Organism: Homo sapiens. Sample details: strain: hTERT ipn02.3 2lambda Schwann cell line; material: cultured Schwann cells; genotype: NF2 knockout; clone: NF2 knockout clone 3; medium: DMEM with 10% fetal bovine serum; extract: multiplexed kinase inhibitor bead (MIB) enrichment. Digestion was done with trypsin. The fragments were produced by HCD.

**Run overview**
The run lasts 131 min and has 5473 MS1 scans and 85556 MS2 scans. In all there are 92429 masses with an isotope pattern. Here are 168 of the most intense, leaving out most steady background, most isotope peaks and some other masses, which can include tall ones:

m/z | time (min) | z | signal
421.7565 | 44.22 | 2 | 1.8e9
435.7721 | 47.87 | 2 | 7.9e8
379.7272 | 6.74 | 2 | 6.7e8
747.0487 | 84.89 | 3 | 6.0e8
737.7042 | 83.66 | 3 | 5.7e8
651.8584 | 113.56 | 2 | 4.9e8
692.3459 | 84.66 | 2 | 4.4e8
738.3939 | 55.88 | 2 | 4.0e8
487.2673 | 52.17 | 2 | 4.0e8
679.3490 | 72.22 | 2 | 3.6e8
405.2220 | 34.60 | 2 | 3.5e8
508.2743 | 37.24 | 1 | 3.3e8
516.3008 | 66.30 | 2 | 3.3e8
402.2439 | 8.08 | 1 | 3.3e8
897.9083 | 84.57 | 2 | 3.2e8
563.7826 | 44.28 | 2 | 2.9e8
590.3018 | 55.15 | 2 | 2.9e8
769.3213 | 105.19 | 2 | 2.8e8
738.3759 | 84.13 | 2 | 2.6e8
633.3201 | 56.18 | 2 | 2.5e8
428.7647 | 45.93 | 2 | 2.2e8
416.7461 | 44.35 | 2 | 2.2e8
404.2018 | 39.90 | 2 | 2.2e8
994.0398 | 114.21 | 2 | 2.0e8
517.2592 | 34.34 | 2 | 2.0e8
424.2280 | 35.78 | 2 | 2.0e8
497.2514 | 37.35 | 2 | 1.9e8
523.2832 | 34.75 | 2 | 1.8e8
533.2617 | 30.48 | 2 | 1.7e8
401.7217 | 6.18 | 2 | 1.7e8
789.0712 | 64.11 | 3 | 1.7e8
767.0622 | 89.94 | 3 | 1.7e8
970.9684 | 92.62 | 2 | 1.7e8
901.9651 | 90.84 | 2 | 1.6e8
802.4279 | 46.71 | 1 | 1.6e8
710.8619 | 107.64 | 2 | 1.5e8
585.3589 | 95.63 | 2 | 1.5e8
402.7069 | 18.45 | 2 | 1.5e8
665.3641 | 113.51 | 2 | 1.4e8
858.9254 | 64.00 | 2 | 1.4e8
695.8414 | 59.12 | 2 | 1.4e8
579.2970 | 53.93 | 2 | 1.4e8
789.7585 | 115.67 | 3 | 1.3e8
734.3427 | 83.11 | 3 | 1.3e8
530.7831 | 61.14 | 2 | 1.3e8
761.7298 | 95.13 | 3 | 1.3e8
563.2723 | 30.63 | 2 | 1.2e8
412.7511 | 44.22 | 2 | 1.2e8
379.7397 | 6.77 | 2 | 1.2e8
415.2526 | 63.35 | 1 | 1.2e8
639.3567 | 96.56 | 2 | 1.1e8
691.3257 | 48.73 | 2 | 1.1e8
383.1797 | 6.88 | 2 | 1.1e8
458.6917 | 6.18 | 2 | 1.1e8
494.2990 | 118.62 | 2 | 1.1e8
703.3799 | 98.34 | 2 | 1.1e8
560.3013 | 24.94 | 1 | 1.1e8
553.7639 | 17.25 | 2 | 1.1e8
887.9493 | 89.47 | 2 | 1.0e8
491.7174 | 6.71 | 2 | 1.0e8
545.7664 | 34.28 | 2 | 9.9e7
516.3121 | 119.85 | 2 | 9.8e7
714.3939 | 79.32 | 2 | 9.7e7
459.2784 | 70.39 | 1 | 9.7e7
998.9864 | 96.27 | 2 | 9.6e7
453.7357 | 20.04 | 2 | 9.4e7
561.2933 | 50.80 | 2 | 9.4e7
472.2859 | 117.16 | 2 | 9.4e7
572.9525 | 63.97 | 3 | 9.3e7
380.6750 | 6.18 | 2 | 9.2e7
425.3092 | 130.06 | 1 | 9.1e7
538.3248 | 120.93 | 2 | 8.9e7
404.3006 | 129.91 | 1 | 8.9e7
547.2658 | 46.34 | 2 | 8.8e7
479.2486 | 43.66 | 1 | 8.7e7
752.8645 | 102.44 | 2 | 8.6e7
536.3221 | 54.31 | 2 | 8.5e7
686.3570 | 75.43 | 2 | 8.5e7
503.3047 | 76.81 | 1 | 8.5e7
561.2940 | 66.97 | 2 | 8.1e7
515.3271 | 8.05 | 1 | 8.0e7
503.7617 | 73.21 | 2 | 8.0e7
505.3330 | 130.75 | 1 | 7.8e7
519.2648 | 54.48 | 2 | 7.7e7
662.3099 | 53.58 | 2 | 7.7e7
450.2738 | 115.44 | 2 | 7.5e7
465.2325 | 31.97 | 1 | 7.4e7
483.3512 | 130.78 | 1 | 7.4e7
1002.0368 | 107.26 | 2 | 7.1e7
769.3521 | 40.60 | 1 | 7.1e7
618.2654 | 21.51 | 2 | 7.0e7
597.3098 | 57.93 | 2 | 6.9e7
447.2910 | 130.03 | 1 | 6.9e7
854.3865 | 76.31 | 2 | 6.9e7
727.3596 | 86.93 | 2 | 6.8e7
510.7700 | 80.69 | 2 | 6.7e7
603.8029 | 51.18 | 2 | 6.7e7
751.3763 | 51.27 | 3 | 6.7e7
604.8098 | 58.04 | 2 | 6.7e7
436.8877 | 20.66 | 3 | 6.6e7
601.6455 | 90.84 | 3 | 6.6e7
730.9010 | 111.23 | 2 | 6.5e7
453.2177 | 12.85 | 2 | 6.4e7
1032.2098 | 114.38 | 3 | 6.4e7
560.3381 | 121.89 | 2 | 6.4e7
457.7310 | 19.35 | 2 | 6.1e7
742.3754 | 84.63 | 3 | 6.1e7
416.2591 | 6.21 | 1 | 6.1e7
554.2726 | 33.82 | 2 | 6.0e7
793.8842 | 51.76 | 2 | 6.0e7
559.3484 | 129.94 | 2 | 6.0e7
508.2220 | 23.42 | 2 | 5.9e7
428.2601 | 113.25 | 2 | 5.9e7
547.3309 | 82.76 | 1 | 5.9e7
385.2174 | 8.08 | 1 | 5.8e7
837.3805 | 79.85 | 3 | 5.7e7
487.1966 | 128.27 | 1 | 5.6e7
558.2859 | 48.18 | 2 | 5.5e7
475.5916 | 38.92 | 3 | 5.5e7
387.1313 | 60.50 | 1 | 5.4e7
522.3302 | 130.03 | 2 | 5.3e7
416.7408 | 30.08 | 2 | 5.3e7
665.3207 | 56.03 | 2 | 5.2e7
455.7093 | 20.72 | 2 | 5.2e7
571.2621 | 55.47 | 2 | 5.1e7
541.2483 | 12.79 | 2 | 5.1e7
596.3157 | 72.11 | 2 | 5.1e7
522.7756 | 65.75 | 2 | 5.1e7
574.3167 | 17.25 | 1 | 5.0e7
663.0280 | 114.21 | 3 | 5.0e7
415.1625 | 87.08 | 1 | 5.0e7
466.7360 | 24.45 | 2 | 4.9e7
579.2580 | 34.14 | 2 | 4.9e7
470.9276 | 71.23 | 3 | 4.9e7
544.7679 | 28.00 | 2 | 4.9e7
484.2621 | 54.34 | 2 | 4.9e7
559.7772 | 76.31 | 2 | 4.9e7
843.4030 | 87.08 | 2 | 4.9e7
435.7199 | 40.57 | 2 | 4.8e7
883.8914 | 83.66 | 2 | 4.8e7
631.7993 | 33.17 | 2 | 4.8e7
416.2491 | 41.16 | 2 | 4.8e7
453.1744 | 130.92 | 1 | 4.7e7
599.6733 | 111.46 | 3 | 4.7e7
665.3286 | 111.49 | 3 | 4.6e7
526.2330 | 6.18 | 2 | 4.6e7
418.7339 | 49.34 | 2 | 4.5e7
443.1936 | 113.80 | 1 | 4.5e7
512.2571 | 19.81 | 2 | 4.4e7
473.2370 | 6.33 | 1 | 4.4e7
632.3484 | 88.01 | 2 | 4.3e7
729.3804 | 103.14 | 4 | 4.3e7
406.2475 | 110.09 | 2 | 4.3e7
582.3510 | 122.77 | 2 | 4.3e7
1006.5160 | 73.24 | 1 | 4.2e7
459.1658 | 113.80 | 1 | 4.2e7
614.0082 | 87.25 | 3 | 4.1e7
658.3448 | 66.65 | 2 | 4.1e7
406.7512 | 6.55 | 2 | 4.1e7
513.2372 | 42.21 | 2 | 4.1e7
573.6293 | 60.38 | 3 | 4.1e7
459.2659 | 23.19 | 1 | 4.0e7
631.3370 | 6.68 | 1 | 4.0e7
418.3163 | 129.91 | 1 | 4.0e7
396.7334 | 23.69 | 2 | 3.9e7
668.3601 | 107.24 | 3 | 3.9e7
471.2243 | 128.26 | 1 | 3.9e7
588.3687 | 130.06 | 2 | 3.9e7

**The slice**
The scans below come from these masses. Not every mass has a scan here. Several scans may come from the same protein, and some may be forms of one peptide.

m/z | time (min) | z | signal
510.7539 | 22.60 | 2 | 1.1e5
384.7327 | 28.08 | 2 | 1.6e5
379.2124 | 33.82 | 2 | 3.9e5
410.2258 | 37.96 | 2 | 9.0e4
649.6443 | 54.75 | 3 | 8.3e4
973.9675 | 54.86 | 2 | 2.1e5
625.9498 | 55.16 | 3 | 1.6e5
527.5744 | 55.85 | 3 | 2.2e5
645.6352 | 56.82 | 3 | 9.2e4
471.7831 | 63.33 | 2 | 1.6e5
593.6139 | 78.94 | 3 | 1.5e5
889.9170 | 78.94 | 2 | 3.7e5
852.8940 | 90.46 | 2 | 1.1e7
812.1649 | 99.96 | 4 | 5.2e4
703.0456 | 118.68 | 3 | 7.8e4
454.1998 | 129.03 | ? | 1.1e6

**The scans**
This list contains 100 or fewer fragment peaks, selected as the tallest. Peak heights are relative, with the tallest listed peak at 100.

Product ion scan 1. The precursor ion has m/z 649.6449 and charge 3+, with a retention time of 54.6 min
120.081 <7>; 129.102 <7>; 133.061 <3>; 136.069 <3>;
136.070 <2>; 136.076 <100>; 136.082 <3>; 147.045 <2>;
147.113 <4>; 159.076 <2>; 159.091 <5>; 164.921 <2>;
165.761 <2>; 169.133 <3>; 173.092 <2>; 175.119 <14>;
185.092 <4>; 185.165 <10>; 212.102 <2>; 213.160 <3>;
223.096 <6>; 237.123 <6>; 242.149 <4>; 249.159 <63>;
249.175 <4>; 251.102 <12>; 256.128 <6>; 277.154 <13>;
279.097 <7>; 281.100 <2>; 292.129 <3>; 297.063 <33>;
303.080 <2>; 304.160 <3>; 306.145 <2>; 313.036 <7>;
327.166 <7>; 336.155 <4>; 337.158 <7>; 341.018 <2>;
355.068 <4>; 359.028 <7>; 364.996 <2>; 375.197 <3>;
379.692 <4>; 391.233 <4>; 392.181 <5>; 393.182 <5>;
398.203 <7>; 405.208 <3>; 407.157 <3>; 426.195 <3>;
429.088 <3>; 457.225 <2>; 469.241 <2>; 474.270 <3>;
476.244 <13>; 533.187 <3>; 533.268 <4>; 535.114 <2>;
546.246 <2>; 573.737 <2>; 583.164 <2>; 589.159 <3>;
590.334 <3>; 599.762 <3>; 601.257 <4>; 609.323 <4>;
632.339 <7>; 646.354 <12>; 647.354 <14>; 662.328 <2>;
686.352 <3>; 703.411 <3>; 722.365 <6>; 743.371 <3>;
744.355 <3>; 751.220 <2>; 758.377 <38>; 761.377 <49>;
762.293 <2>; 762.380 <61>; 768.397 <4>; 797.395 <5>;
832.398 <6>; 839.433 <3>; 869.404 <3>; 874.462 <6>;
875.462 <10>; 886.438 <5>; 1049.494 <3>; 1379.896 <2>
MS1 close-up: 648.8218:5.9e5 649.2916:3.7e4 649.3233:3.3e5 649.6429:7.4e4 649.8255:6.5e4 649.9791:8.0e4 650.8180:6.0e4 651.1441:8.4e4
Labelled peaks: 175.119 y1 +R, 304.160 y2 +E, 405.208 y3 +T, 533.268 y4 +Q, 758.377 y6 +PQ, 379.692 y6(2+), 886.438 y7 +Q, 1049.494 y8 +Y, 722.365 y12(2+), 279.097 b2 +YD, 407.157 b3 +Q, 601.257 b5 +PP, 797.395 b7 +PV, 869.404 y7-NH3, 762.380 y13-NH3(2+), 251.102 a2, 391.233 internal-PPPV, 686.352 internal-PPVTYQ, 136.076 imm. Y
Call: YDQPPPVTYQPQQTER
Confidence: 99%

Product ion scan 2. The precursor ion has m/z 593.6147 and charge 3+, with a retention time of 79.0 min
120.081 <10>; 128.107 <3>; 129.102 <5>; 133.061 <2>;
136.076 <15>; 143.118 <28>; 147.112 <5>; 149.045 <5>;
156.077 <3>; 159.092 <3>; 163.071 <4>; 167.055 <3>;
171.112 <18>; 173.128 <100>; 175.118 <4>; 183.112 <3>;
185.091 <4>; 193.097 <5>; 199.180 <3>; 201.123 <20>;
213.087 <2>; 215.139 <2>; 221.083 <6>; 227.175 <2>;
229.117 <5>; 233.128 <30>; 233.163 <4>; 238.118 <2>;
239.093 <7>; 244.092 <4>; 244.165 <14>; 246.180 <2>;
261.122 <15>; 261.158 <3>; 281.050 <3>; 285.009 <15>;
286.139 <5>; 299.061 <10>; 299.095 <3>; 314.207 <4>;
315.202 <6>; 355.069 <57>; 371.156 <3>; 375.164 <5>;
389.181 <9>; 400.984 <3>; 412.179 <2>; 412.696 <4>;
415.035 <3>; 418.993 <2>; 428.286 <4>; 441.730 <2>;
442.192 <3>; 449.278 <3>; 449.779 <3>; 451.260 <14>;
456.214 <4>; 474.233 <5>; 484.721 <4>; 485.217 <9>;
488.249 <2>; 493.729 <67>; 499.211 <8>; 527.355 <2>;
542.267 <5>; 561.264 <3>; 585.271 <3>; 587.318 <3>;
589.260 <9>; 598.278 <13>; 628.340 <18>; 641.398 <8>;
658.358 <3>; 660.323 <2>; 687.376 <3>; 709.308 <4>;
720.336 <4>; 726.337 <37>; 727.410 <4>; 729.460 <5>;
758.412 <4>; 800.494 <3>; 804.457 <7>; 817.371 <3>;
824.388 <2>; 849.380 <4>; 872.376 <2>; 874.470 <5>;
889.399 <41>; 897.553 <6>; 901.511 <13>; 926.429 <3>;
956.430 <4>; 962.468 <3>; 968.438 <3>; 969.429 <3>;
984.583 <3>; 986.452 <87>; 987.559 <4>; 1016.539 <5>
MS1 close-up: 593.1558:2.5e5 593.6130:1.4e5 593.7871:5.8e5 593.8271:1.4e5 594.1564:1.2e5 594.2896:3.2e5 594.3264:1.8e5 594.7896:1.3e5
Labelled peaks: 147.112 y1 +K, 246.180 y2 +V, 720.336 y6, 849.380 y7 +E, 962.468 y8 +L, 185.091 b2 +PS, 371.156 b4 +GE, 442.192 b5 +A, 589.260 b6 +F, 817.371 b8 +VE, 129.102 y1-H2O, 660.323 y11-H2O(2+), 561.264 a6, 120.081 imm. F
Call: PSGEAFVELESEEEVK
Confidence: 85%

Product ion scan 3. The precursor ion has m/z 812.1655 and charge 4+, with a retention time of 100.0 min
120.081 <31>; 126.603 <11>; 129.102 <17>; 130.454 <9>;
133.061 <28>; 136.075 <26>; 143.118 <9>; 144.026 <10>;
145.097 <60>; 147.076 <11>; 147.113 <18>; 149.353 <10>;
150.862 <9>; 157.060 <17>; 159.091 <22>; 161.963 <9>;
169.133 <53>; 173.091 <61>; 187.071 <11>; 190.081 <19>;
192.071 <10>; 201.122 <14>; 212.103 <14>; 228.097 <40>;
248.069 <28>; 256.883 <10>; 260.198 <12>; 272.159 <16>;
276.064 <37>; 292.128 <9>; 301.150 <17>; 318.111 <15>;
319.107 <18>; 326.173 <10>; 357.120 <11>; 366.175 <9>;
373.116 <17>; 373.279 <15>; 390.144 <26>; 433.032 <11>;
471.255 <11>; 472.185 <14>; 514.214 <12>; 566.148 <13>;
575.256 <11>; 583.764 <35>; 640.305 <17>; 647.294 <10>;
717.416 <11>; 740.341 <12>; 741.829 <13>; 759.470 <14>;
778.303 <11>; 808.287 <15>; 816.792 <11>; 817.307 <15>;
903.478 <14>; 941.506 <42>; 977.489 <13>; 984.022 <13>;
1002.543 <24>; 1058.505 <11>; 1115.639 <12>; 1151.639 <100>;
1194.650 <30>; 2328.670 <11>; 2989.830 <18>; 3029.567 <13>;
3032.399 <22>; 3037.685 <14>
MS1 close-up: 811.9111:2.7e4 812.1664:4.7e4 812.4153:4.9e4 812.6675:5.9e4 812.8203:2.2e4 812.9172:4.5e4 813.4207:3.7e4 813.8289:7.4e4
Labelled peaks: 147.113 y1 +K, 260.198 y2 +L, 373.279 y3 +L, 717.416 y6 +TEN, 903.478 y8 +AD, 1002.543 y9 +V, 1115.639 y10 +I, 984.022 y18(2+), 173.091 b2 +TA, 272.159 b3 +V, 583.764 b10(2+), 640.305 b11(2+) +I, 129.102 y1-H2O, 575.256 b10-NH3(2+), 145.097 a2, 366.175 internal-IDH, 136.075 imm. Y
Call: TAVIDHHNYDISDLGQHTLIVADTENLLK
Confidence: 90%

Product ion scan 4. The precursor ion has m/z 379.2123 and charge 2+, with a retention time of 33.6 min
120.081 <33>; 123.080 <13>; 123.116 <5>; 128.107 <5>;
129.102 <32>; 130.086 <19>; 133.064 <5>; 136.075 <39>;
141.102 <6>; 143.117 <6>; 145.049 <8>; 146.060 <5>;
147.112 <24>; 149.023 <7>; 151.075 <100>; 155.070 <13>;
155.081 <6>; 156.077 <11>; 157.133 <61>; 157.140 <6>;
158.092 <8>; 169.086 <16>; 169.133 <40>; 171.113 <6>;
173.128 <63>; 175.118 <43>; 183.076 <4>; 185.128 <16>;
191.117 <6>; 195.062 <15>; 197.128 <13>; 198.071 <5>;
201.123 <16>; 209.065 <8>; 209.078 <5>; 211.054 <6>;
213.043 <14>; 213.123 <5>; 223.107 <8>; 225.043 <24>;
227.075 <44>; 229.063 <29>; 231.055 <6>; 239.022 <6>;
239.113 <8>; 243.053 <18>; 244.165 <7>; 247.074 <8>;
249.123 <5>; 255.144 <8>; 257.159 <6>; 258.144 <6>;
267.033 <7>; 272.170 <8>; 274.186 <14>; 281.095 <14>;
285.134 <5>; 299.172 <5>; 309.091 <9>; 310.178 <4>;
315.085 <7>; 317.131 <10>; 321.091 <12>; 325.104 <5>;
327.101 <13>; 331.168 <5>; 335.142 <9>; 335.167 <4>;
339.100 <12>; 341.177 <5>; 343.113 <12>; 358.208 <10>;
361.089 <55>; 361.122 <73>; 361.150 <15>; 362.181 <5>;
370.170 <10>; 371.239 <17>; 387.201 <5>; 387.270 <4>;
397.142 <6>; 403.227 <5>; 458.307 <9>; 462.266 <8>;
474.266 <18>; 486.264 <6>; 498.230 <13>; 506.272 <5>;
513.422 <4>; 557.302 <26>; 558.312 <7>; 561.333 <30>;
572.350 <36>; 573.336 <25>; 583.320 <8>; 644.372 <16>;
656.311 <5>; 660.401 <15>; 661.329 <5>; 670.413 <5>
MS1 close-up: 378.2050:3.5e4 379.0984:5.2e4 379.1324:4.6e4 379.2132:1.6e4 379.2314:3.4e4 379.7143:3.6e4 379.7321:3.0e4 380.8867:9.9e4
Labelled peaks: 175.118 y1 +R, 272.170 y2 +P, 371.239 y3 +V, 557.302 y5 +AD, 201.123 b2 +SL, 158.092 y1-NH3, 255.144 y2-NH3, 173.128 a2, 244.165 a3
Call: SLADVPR
Confidence: 85%

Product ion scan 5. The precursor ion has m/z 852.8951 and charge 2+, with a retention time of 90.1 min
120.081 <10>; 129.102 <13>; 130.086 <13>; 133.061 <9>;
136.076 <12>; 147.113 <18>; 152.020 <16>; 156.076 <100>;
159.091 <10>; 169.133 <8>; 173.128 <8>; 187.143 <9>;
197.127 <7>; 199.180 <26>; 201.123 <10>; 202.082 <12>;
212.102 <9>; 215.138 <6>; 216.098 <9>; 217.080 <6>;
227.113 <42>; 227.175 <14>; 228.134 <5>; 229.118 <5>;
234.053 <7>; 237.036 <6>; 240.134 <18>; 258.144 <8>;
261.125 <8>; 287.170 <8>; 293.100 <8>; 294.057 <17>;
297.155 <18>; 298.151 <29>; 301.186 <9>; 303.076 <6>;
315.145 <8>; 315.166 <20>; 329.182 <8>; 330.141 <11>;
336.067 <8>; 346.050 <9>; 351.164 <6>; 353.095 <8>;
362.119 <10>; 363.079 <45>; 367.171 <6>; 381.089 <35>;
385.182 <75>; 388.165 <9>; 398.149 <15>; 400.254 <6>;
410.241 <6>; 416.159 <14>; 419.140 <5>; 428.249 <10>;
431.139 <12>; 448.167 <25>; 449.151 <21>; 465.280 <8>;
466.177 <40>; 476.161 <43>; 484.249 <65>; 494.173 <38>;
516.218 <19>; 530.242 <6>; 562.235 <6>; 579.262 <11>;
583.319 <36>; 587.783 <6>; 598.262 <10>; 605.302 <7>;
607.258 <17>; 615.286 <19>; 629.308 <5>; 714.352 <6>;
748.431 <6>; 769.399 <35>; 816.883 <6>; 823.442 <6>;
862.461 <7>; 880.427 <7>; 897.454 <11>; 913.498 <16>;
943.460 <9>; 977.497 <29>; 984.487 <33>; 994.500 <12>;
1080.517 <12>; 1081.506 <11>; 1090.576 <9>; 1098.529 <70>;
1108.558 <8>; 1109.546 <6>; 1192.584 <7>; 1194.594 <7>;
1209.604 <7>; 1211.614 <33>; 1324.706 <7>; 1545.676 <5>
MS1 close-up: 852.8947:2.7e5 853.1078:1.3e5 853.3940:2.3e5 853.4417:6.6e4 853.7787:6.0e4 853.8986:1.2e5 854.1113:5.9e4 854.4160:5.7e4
Labelled peaks: no ion series assigned
Call: not identified

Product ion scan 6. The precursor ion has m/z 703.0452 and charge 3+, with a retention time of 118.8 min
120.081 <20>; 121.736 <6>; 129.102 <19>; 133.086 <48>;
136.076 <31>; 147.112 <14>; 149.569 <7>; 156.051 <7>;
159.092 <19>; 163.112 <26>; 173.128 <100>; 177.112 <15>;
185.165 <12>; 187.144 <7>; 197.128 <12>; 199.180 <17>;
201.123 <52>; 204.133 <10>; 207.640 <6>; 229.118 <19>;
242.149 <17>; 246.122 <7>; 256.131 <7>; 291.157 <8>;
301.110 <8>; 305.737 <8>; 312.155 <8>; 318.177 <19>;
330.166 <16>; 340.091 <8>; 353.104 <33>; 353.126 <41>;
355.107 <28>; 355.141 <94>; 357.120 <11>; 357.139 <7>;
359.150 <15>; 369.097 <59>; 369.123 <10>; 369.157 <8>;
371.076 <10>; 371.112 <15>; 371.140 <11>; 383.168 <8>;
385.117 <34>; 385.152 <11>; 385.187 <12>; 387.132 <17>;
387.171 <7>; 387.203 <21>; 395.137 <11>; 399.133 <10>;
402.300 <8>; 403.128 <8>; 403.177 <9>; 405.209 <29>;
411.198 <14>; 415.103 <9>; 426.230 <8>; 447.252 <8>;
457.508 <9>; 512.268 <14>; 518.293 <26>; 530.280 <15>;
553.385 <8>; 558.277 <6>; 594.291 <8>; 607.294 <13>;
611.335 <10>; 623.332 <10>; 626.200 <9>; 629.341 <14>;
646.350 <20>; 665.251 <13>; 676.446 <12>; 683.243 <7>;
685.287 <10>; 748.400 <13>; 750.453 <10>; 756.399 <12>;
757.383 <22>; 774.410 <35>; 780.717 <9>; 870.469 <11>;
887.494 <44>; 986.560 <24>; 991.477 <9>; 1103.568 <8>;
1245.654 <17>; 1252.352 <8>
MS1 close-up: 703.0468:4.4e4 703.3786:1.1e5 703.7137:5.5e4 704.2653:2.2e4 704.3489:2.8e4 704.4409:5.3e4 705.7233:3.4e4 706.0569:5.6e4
Labelled peaks: 147.112 y1 +K, 204.133 y2 +G, 318.177 y3 +N, 405.209 y4 +S, 518.293 y5 +L, 646.350 y6 +Q, 774.410 y7 +Q, 887.494 y8 +I, 986.560 y9 +V, 201.123 b2 +TV, 530.280 b5 +TDL, 129.102 y1-H2O, 756.399 y7-H2O, 757.383 y7-NH3, 870.469 y8-NH3, 512.268 b5-H2O, 611.335 b6-H2O, 1103.568 b10-H2O, 173.128 a2, 312.155 internal-TDL-H2O, 330.166 internal-TDL, 136.076 imm. Y
Call: TVTDLVEYSIVIQQLSNGK
Confidence: 99%

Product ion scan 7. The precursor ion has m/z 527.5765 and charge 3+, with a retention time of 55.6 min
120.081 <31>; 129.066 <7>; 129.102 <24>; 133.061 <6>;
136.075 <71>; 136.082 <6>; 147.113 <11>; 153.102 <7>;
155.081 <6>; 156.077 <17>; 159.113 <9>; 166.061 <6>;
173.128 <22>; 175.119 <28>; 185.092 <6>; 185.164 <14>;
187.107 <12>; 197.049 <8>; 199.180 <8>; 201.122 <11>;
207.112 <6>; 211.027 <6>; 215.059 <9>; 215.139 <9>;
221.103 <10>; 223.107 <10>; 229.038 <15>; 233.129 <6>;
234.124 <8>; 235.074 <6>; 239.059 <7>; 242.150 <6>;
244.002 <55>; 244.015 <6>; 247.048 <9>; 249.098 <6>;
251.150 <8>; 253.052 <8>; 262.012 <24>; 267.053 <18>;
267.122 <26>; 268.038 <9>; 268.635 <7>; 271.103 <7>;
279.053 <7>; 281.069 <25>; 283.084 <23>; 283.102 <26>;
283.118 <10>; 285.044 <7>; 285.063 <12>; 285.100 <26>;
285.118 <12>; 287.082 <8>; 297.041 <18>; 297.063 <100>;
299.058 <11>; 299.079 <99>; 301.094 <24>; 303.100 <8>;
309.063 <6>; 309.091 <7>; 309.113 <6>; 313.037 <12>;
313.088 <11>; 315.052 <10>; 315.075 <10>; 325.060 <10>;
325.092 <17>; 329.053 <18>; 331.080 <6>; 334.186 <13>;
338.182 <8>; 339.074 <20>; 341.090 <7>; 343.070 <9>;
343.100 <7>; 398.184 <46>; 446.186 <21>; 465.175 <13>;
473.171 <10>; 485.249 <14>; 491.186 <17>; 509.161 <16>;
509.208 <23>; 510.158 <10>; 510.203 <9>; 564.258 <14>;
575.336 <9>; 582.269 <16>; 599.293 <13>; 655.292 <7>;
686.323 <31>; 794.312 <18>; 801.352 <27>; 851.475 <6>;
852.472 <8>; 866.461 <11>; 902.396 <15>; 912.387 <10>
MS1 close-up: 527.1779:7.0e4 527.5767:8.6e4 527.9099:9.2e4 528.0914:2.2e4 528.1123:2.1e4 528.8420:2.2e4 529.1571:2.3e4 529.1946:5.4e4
Labelled peaks: 175.119 y1 +R, 338.182 y2 +Y, 485.249 y3 +F, 599.293 y4 +N, 686.323 y5 +S, 801.352 y6 +D, 902.396 y7 +T, 285.100 b2 +M(+15.99)H, 398.184 b3 +L, 582.269 b5 +PS, 221.103 b2-CH4SO, 334.186 b3-CH4SO, 564.258 b5-H2O, 120.081 imm. F, 136.075 imm. Y
Call: M(+15.99)HLPSPTDSNFYR
Confidence: 99%

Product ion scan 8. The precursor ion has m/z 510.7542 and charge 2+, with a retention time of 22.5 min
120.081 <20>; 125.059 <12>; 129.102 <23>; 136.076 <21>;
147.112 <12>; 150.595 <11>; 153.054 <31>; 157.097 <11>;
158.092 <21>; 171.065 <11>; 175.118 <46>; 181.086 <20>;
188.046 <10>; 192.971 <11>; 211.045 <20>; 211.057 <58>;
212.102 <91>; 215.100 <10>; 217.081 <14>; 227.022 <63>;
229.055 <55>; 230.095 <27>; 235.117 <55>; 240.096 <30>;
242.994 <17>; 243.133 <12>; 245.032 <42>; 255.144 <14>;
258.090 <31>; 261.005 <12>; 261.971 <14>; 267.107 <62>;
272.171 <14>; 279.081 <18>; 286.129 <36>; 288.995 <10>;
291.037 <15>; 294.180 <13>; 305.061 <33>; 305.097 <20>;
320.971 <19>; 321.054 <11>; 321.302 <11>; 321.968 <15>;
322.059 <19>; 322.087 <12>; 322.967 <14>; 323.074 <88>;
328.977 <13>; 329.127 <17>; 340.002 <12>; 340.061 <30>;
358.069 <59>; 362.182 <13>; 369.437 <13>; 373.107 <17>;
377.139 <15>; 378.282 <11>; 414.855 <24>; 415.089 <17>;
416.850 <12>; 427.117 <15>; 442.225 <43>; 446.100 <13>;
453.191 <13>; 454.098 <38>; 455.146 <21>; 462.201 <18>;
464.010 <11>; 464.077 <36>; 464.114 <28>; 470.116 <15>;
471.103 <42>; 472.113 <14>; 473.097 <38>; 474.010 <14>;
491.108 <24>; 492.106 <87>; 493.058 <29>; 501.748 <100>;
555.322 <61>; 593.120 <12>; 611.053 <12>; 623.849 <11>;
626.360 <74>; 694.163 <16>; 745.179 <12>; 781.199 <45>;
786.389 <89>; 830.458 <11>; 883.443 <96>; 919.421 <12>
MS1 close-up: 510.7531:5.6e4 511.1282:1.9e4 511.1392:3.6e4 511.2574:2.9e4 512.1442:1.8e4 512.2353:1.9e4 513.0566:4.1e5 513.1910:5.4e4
Labelled peaks: 175.118 y1 +R, 272.171 y2 +P, 555.322 y5 +PSV, 626.360 y6 +A, 786.389 y7 +C(+57.02), 883.443 y8 +P, 442.225 y8(2+), 235.117 b2 +HP, 158.092 y1-NH3, 255.144 y2-NH3, 377.139 b3-H2O, 501.748 p-H2O(2+), 329.127 internal-PC(+57.02)A
Call: HPC(+57.02)APSVPR
Confidence: 99%

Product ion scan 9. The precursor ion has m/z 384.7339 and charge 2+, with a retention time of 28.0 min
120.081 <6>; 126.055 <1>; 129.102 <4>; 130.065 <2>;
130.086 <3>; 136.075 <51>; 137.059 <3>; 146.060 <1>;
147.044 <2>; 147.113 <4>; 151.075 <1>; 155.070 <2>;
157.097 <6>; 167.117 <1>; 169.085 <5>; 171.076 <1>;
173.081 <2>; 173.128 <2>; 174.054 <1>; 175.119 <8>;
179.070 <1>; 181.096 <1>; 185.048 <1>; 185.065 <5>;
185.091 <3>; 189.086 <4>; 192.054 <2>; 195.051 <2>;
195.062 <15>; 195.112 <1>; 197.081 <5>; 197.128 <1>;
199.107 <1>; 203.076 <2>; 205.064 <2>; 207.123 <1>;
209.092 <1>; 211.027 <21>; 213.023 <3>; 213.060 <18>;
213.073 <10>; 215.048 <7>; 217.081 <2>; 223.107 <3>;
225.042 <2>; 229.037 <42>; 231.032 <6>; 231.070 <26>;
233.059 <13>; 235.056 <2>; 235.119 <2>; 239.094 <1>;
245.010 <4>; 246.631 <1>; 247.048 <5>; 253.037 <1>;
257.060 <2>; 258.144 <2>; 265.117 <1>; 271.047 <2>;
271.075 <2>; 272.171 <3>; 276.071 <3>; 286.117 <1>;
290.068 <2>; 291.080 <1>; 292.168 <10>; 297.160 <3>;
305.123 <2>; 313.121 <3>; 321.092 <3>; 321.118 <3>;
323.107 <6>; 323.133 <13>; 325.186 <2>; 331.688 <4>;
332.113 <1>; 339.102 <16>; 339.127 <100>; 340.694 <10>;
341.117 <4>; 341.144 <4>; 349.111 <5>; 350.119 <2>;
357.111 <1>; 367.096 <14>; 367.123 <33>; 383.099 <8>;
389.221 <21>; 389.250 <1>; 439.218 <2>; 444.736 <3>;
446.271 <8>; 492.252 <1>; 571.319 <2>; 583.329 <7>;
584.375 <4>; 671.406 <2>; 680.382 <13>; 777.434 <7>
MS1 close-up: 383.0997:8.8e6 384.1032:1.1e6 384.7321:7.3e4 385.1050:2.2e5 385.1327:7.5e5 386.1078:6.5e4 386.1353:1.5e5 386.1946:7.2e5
Labelled peaks: no ion series assigned
Call: no reliable match

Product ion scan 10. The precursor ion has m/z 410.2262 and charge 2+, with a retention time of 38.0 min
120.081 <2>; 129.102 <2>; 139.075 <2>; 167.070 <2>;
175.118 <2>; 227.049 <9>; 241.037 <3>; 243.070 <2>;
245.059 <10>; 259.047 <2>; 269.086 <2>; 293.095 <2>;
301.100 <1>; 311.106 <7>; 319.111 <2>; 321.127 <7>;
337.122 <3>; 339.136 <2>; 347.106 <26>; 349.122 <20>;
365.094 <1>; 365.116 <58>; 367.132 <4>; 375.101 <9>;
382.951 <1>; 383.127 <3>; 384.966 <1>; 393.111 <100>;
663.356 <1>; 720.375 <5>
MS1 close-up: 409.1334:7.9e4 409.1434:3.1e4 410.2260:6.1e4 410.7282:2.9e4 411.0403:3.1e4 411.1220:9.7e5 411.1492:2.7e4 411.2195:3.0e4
Labelled peaks: 175.118 y1 +R, 663.356 y5, 720.375 y6 +G, 129.102 a2, 120.081 imm. F
Call: VGNNFLR
Confidence: 90%

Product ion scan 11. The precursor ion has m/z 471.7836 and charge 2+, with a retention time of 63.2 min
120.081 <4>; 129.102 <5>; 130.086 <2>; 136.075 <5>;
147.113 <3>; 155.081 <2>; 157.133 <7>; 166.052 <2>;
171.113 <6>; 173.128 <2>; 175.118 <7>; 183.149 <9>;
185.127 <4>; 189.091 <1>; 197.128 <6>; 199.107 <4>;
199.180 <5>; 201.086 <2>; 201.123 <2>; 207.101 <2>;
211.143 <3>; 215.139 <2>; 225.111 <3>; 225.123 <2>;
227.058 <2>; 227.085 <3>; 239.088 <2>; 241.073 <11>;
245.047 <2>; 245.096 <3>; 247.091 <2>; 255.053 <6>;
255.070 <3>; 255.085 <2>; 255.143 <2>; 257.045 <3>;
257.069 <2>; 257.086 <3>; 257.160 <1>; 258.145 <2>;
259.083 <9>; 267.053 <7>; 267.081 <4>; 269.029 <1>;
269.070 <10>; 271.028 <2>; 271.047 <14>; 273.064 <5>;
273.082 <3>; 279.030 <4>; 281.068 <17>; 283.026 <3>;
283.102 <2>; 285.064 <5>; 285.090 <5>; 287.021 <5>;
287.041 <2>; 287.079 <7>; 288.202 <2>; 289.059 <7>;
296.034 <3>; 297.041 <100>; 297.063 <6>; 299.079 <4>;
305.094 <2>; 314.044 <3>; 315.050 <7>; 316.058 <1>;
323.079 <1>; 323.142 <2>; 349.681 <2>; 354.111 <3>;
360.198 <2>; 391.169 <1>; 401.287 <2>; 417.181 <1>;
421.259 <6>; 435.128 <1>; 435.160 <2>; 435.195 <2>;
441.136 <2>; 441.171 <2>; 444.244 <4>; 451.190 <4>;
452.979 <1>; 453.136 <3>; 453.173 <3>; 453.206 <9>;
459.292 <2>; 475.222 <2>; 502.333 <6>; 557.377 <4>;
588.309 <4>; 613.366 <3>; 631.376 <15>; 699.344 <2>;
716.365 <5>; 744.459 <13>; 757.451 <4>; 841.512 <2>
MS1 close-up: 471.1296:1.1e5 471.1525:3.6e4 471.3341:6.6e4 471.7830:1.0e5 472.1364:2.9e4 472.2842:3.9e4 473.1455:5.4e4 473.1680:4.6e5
Labelled peaks: 175.118 y1 +R, 288.202 y2 +I, 401.287 y3 +L, 502.333 y4 +T, 631.376 y5 +E, 744.459 y6 +I, 841.512 y7 +P, 421.259 y7(2+), 199.107 b2 +TP, 613.366 y5-H2O, 171.113 a2
Call: TPIETLIR
Confidence: 90%

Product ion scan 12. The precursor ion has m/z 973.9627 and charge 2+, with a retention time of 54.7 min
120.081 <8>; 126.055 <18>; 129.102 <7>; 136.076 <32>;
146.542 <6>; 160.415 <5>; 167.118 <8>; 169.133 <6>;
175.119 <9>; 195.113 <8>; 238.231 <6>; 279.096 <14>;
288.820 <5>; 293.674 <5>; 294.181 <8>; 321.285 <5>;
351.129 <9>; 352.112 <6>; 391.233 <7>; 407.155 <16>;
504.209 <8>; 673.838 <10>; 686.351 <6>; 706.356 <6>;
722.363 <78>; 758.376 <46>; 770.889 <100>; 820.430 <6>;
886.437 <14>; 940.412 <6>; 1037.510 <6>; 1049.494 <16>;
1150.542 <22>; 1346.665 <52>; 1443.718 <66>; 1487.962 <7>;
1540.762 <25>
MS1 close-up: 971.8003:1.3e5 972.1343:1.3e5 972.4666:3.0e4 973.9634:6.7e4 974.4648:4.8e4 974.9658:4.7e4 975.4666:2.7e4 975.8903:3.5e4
Same neutral mass as scan 1, in a different charge state and at about the same time. The peaks in common include scan 1's b2, b3, y1, y6, y7, y8 and y12(2+).
Labelled peaks: 175.119 y1 +R, 758.376 y6, 886.437 y7 +Q, 1049.494 y8 +Y, 1150.542 y9 +T, 1346.665 y11 +PV, 673.838 y11(2+), 1443.718 y12 +P, 722.363 y12(2+), 1540.762 y13 +P, 770.889 y13(2+), 279.096 b2 +YD, 407.155 b3 +Q, 504.209 b4 +P, 167.118 internal-PP-CO, 195.113 internal-PP, 294.181 internal-PPV, 391.233 internal-PPPV, 686.351 internal-PPVTYQ, 136.076 imm. Y
Call: YDQPPPVTYQPQQTER
Confidence: 99%

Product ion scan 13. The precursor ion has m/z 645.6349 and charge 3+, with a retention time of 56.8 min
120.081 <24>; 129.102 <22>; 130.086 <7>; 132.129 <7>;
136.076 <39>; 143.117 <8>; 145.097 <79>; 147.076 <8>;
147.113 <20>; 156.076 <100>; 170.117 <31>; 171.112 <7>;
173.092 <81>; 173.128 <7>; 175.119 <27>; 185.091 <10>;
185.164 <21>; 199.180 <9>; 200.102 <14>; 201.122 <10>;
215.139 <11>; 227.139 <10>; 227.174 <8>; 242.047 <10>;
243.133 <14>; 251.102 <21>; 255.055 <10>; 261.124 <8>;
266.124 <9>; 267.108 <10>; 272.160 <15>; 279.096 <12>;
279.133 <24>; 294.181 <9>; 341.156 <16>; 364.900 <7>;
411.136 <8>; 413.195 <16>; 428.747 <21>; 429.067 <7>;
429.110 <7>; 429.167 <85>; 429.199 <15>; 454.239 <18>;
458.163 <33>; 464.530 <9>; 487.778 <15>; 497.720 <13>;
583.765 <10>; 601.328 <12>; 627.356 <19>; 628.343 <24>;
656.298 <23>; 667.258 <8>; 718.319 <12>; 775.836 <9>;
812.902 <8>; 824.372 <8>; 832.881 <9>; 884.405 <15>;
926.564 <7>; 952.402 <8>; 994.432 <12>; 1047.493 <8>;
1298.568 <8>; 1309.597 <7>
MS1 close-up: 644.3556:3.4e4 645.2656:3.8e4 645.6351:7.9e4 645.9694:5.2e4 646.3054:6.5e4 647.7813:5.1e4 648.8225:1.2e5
Compared with scan 3, this peptide measures about 1310.75 Da lighter. Shared peaks include scan 3's b2, b3 and b10(2+).
Labelled peaks: 156.076 y1 +H, 341.156 y3 +GQ, 454.239 y4 +L, 656.298 y6 +SD, 884.405 y8 +DI, 1298.568 y11 +HNY, 718.319 y12(2+) +H, 775.836 y13(2+) +D, 173.092 b2 +TA, 272.160 b3 +V, 583.765 b10(2+), 266.124 y2-H2O, 267.108 y2-NH3, 145.097 a2, 136.076 imm. Y
Call: TAVIDHHNYDISDLGQH
Confidence: 99%

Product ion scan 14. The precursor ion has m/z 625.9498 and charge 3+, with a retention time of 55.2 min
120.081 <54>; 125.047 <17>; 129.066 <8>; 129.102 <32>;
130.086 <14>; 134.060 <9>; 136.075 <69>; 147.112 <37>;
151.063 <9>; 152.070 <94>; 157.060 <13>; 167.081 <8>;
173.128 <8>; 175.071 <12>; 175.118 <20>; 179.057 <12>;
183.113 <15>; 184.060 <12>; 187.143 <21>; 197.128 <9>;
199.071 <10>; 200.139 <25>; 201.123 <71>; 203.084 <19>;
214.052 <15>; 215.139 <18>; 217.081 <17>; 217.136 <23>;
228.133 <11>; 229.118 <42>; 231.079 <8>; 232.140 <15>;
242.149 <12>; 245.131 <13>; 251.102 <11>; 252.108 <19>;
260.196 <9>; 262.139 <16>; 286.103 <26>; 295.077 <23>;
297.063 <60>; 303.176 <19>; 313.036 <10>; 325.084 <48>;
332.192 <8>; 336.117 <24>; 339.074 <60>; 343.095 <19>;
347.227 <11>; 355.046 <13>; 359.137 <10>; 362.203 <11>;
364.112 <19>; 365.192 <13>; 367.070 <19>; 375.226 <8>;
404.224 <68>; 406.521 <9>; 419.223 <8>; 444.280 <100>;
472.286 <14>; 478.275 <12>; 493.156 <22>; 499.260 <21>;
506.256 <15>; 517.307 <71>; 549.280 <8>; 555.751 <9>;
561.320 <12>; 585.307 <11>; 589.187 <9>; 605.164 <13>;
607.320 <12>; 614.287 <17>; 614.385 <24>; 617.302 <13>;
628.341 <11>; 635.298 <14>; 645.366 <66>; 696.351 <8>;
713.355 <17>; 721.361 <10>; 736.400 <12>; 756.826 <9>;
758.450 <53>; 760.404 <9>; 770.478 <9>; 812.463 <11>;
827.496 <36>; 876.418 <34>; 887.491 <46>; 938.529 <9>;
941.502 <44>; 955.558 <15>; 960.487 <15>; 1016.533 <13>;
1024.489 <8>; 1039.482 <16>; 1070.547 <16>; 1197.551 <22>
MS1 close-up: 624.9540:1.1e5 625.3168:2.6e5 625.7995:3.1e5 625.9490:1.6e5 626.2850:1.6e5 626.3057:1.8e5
Labelled peaks: 147.112 y1 +K, 362.203 y3 +TN, 499.260 y4 +H, 614.287 y5 +D, 713.355 y6 +V, 876.418 y7 +Y, 1039.482 y8 +Y, 1197.551 y10 +GT, 229.118 b2 +VE, 129.102 y1-H2O, 130.086 y1-NH3, 201.123 a2, 120.081 imm. F, 136.075 imm. Y
Call: VESSEFGTYYVDHTNK
Confidence: 99%
Likely also present: M(+15.99)M(+15.99)QGGVGIPSIK, 2+, precursor 625.32. Ions: 260.196 y2, 295.077 b2, 347.227 y3, 444.280 y4, 614.385 y6, 770.478 y8, 827.496 y9, 955.558 y10

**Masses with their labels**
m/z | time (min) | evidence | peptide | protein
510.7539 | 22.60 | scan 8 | HPC(+57.02)APSVPR | SAV1
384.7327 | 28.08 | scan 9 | no label | -
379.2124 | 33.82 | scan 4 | SLADVPR | SAV1
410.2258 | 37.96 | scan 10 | VGNNFLR | INTS7
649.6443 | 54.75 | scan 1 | YDQPPPVTYQPQQTER | SAV1
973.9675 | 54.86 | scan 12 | YDQPPPVTYQPQQTER | SAV1
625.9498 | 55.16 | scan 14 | VESSEFGTYYVDHTNK | SAV1
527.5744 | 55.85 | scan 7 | M(+15.99)HLPSPTDSNFYR | EGFR
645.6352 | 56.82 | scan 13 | TAVIDHHNYDISDLGQH | DDOST
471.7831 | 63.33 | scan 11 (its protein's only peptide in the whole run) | TPIETLIR | NR2F2 (or a close relative) (rests on one peptide)
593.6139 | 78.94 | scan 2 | PSGEAFVELESEEEVK | HNRNPH2
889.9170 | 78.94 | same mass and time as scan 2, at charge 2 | PSGEAFVELESEEEVK | HNRNPH2
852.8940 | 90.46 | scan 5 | no label | -
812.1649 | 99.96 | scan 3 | TAVIDHHNYDISDLGQHTLIVADTENLLK | DDOST
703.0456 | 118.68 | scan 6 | TVTDLVEYSIVIQQLSNGK | DDOST
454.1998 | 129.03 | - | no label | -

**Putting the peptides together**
- Scans 1, 4, 8, 12 and 14: 4 peptides of Protein salvador homolog 1 (SAV1, Q9H4B6). These scans cover residues 102-108, 243-258 and 264-288 of its 383 residues.
- Scans 3, 6 and 13: 3 peptides of Dolichyl-diphosphooligosaccharide--protein glycosyltransferase 48 kDa subunit (DDOST, P39656). These scans cover residues 154-182 and 326-344 of its 456 residues.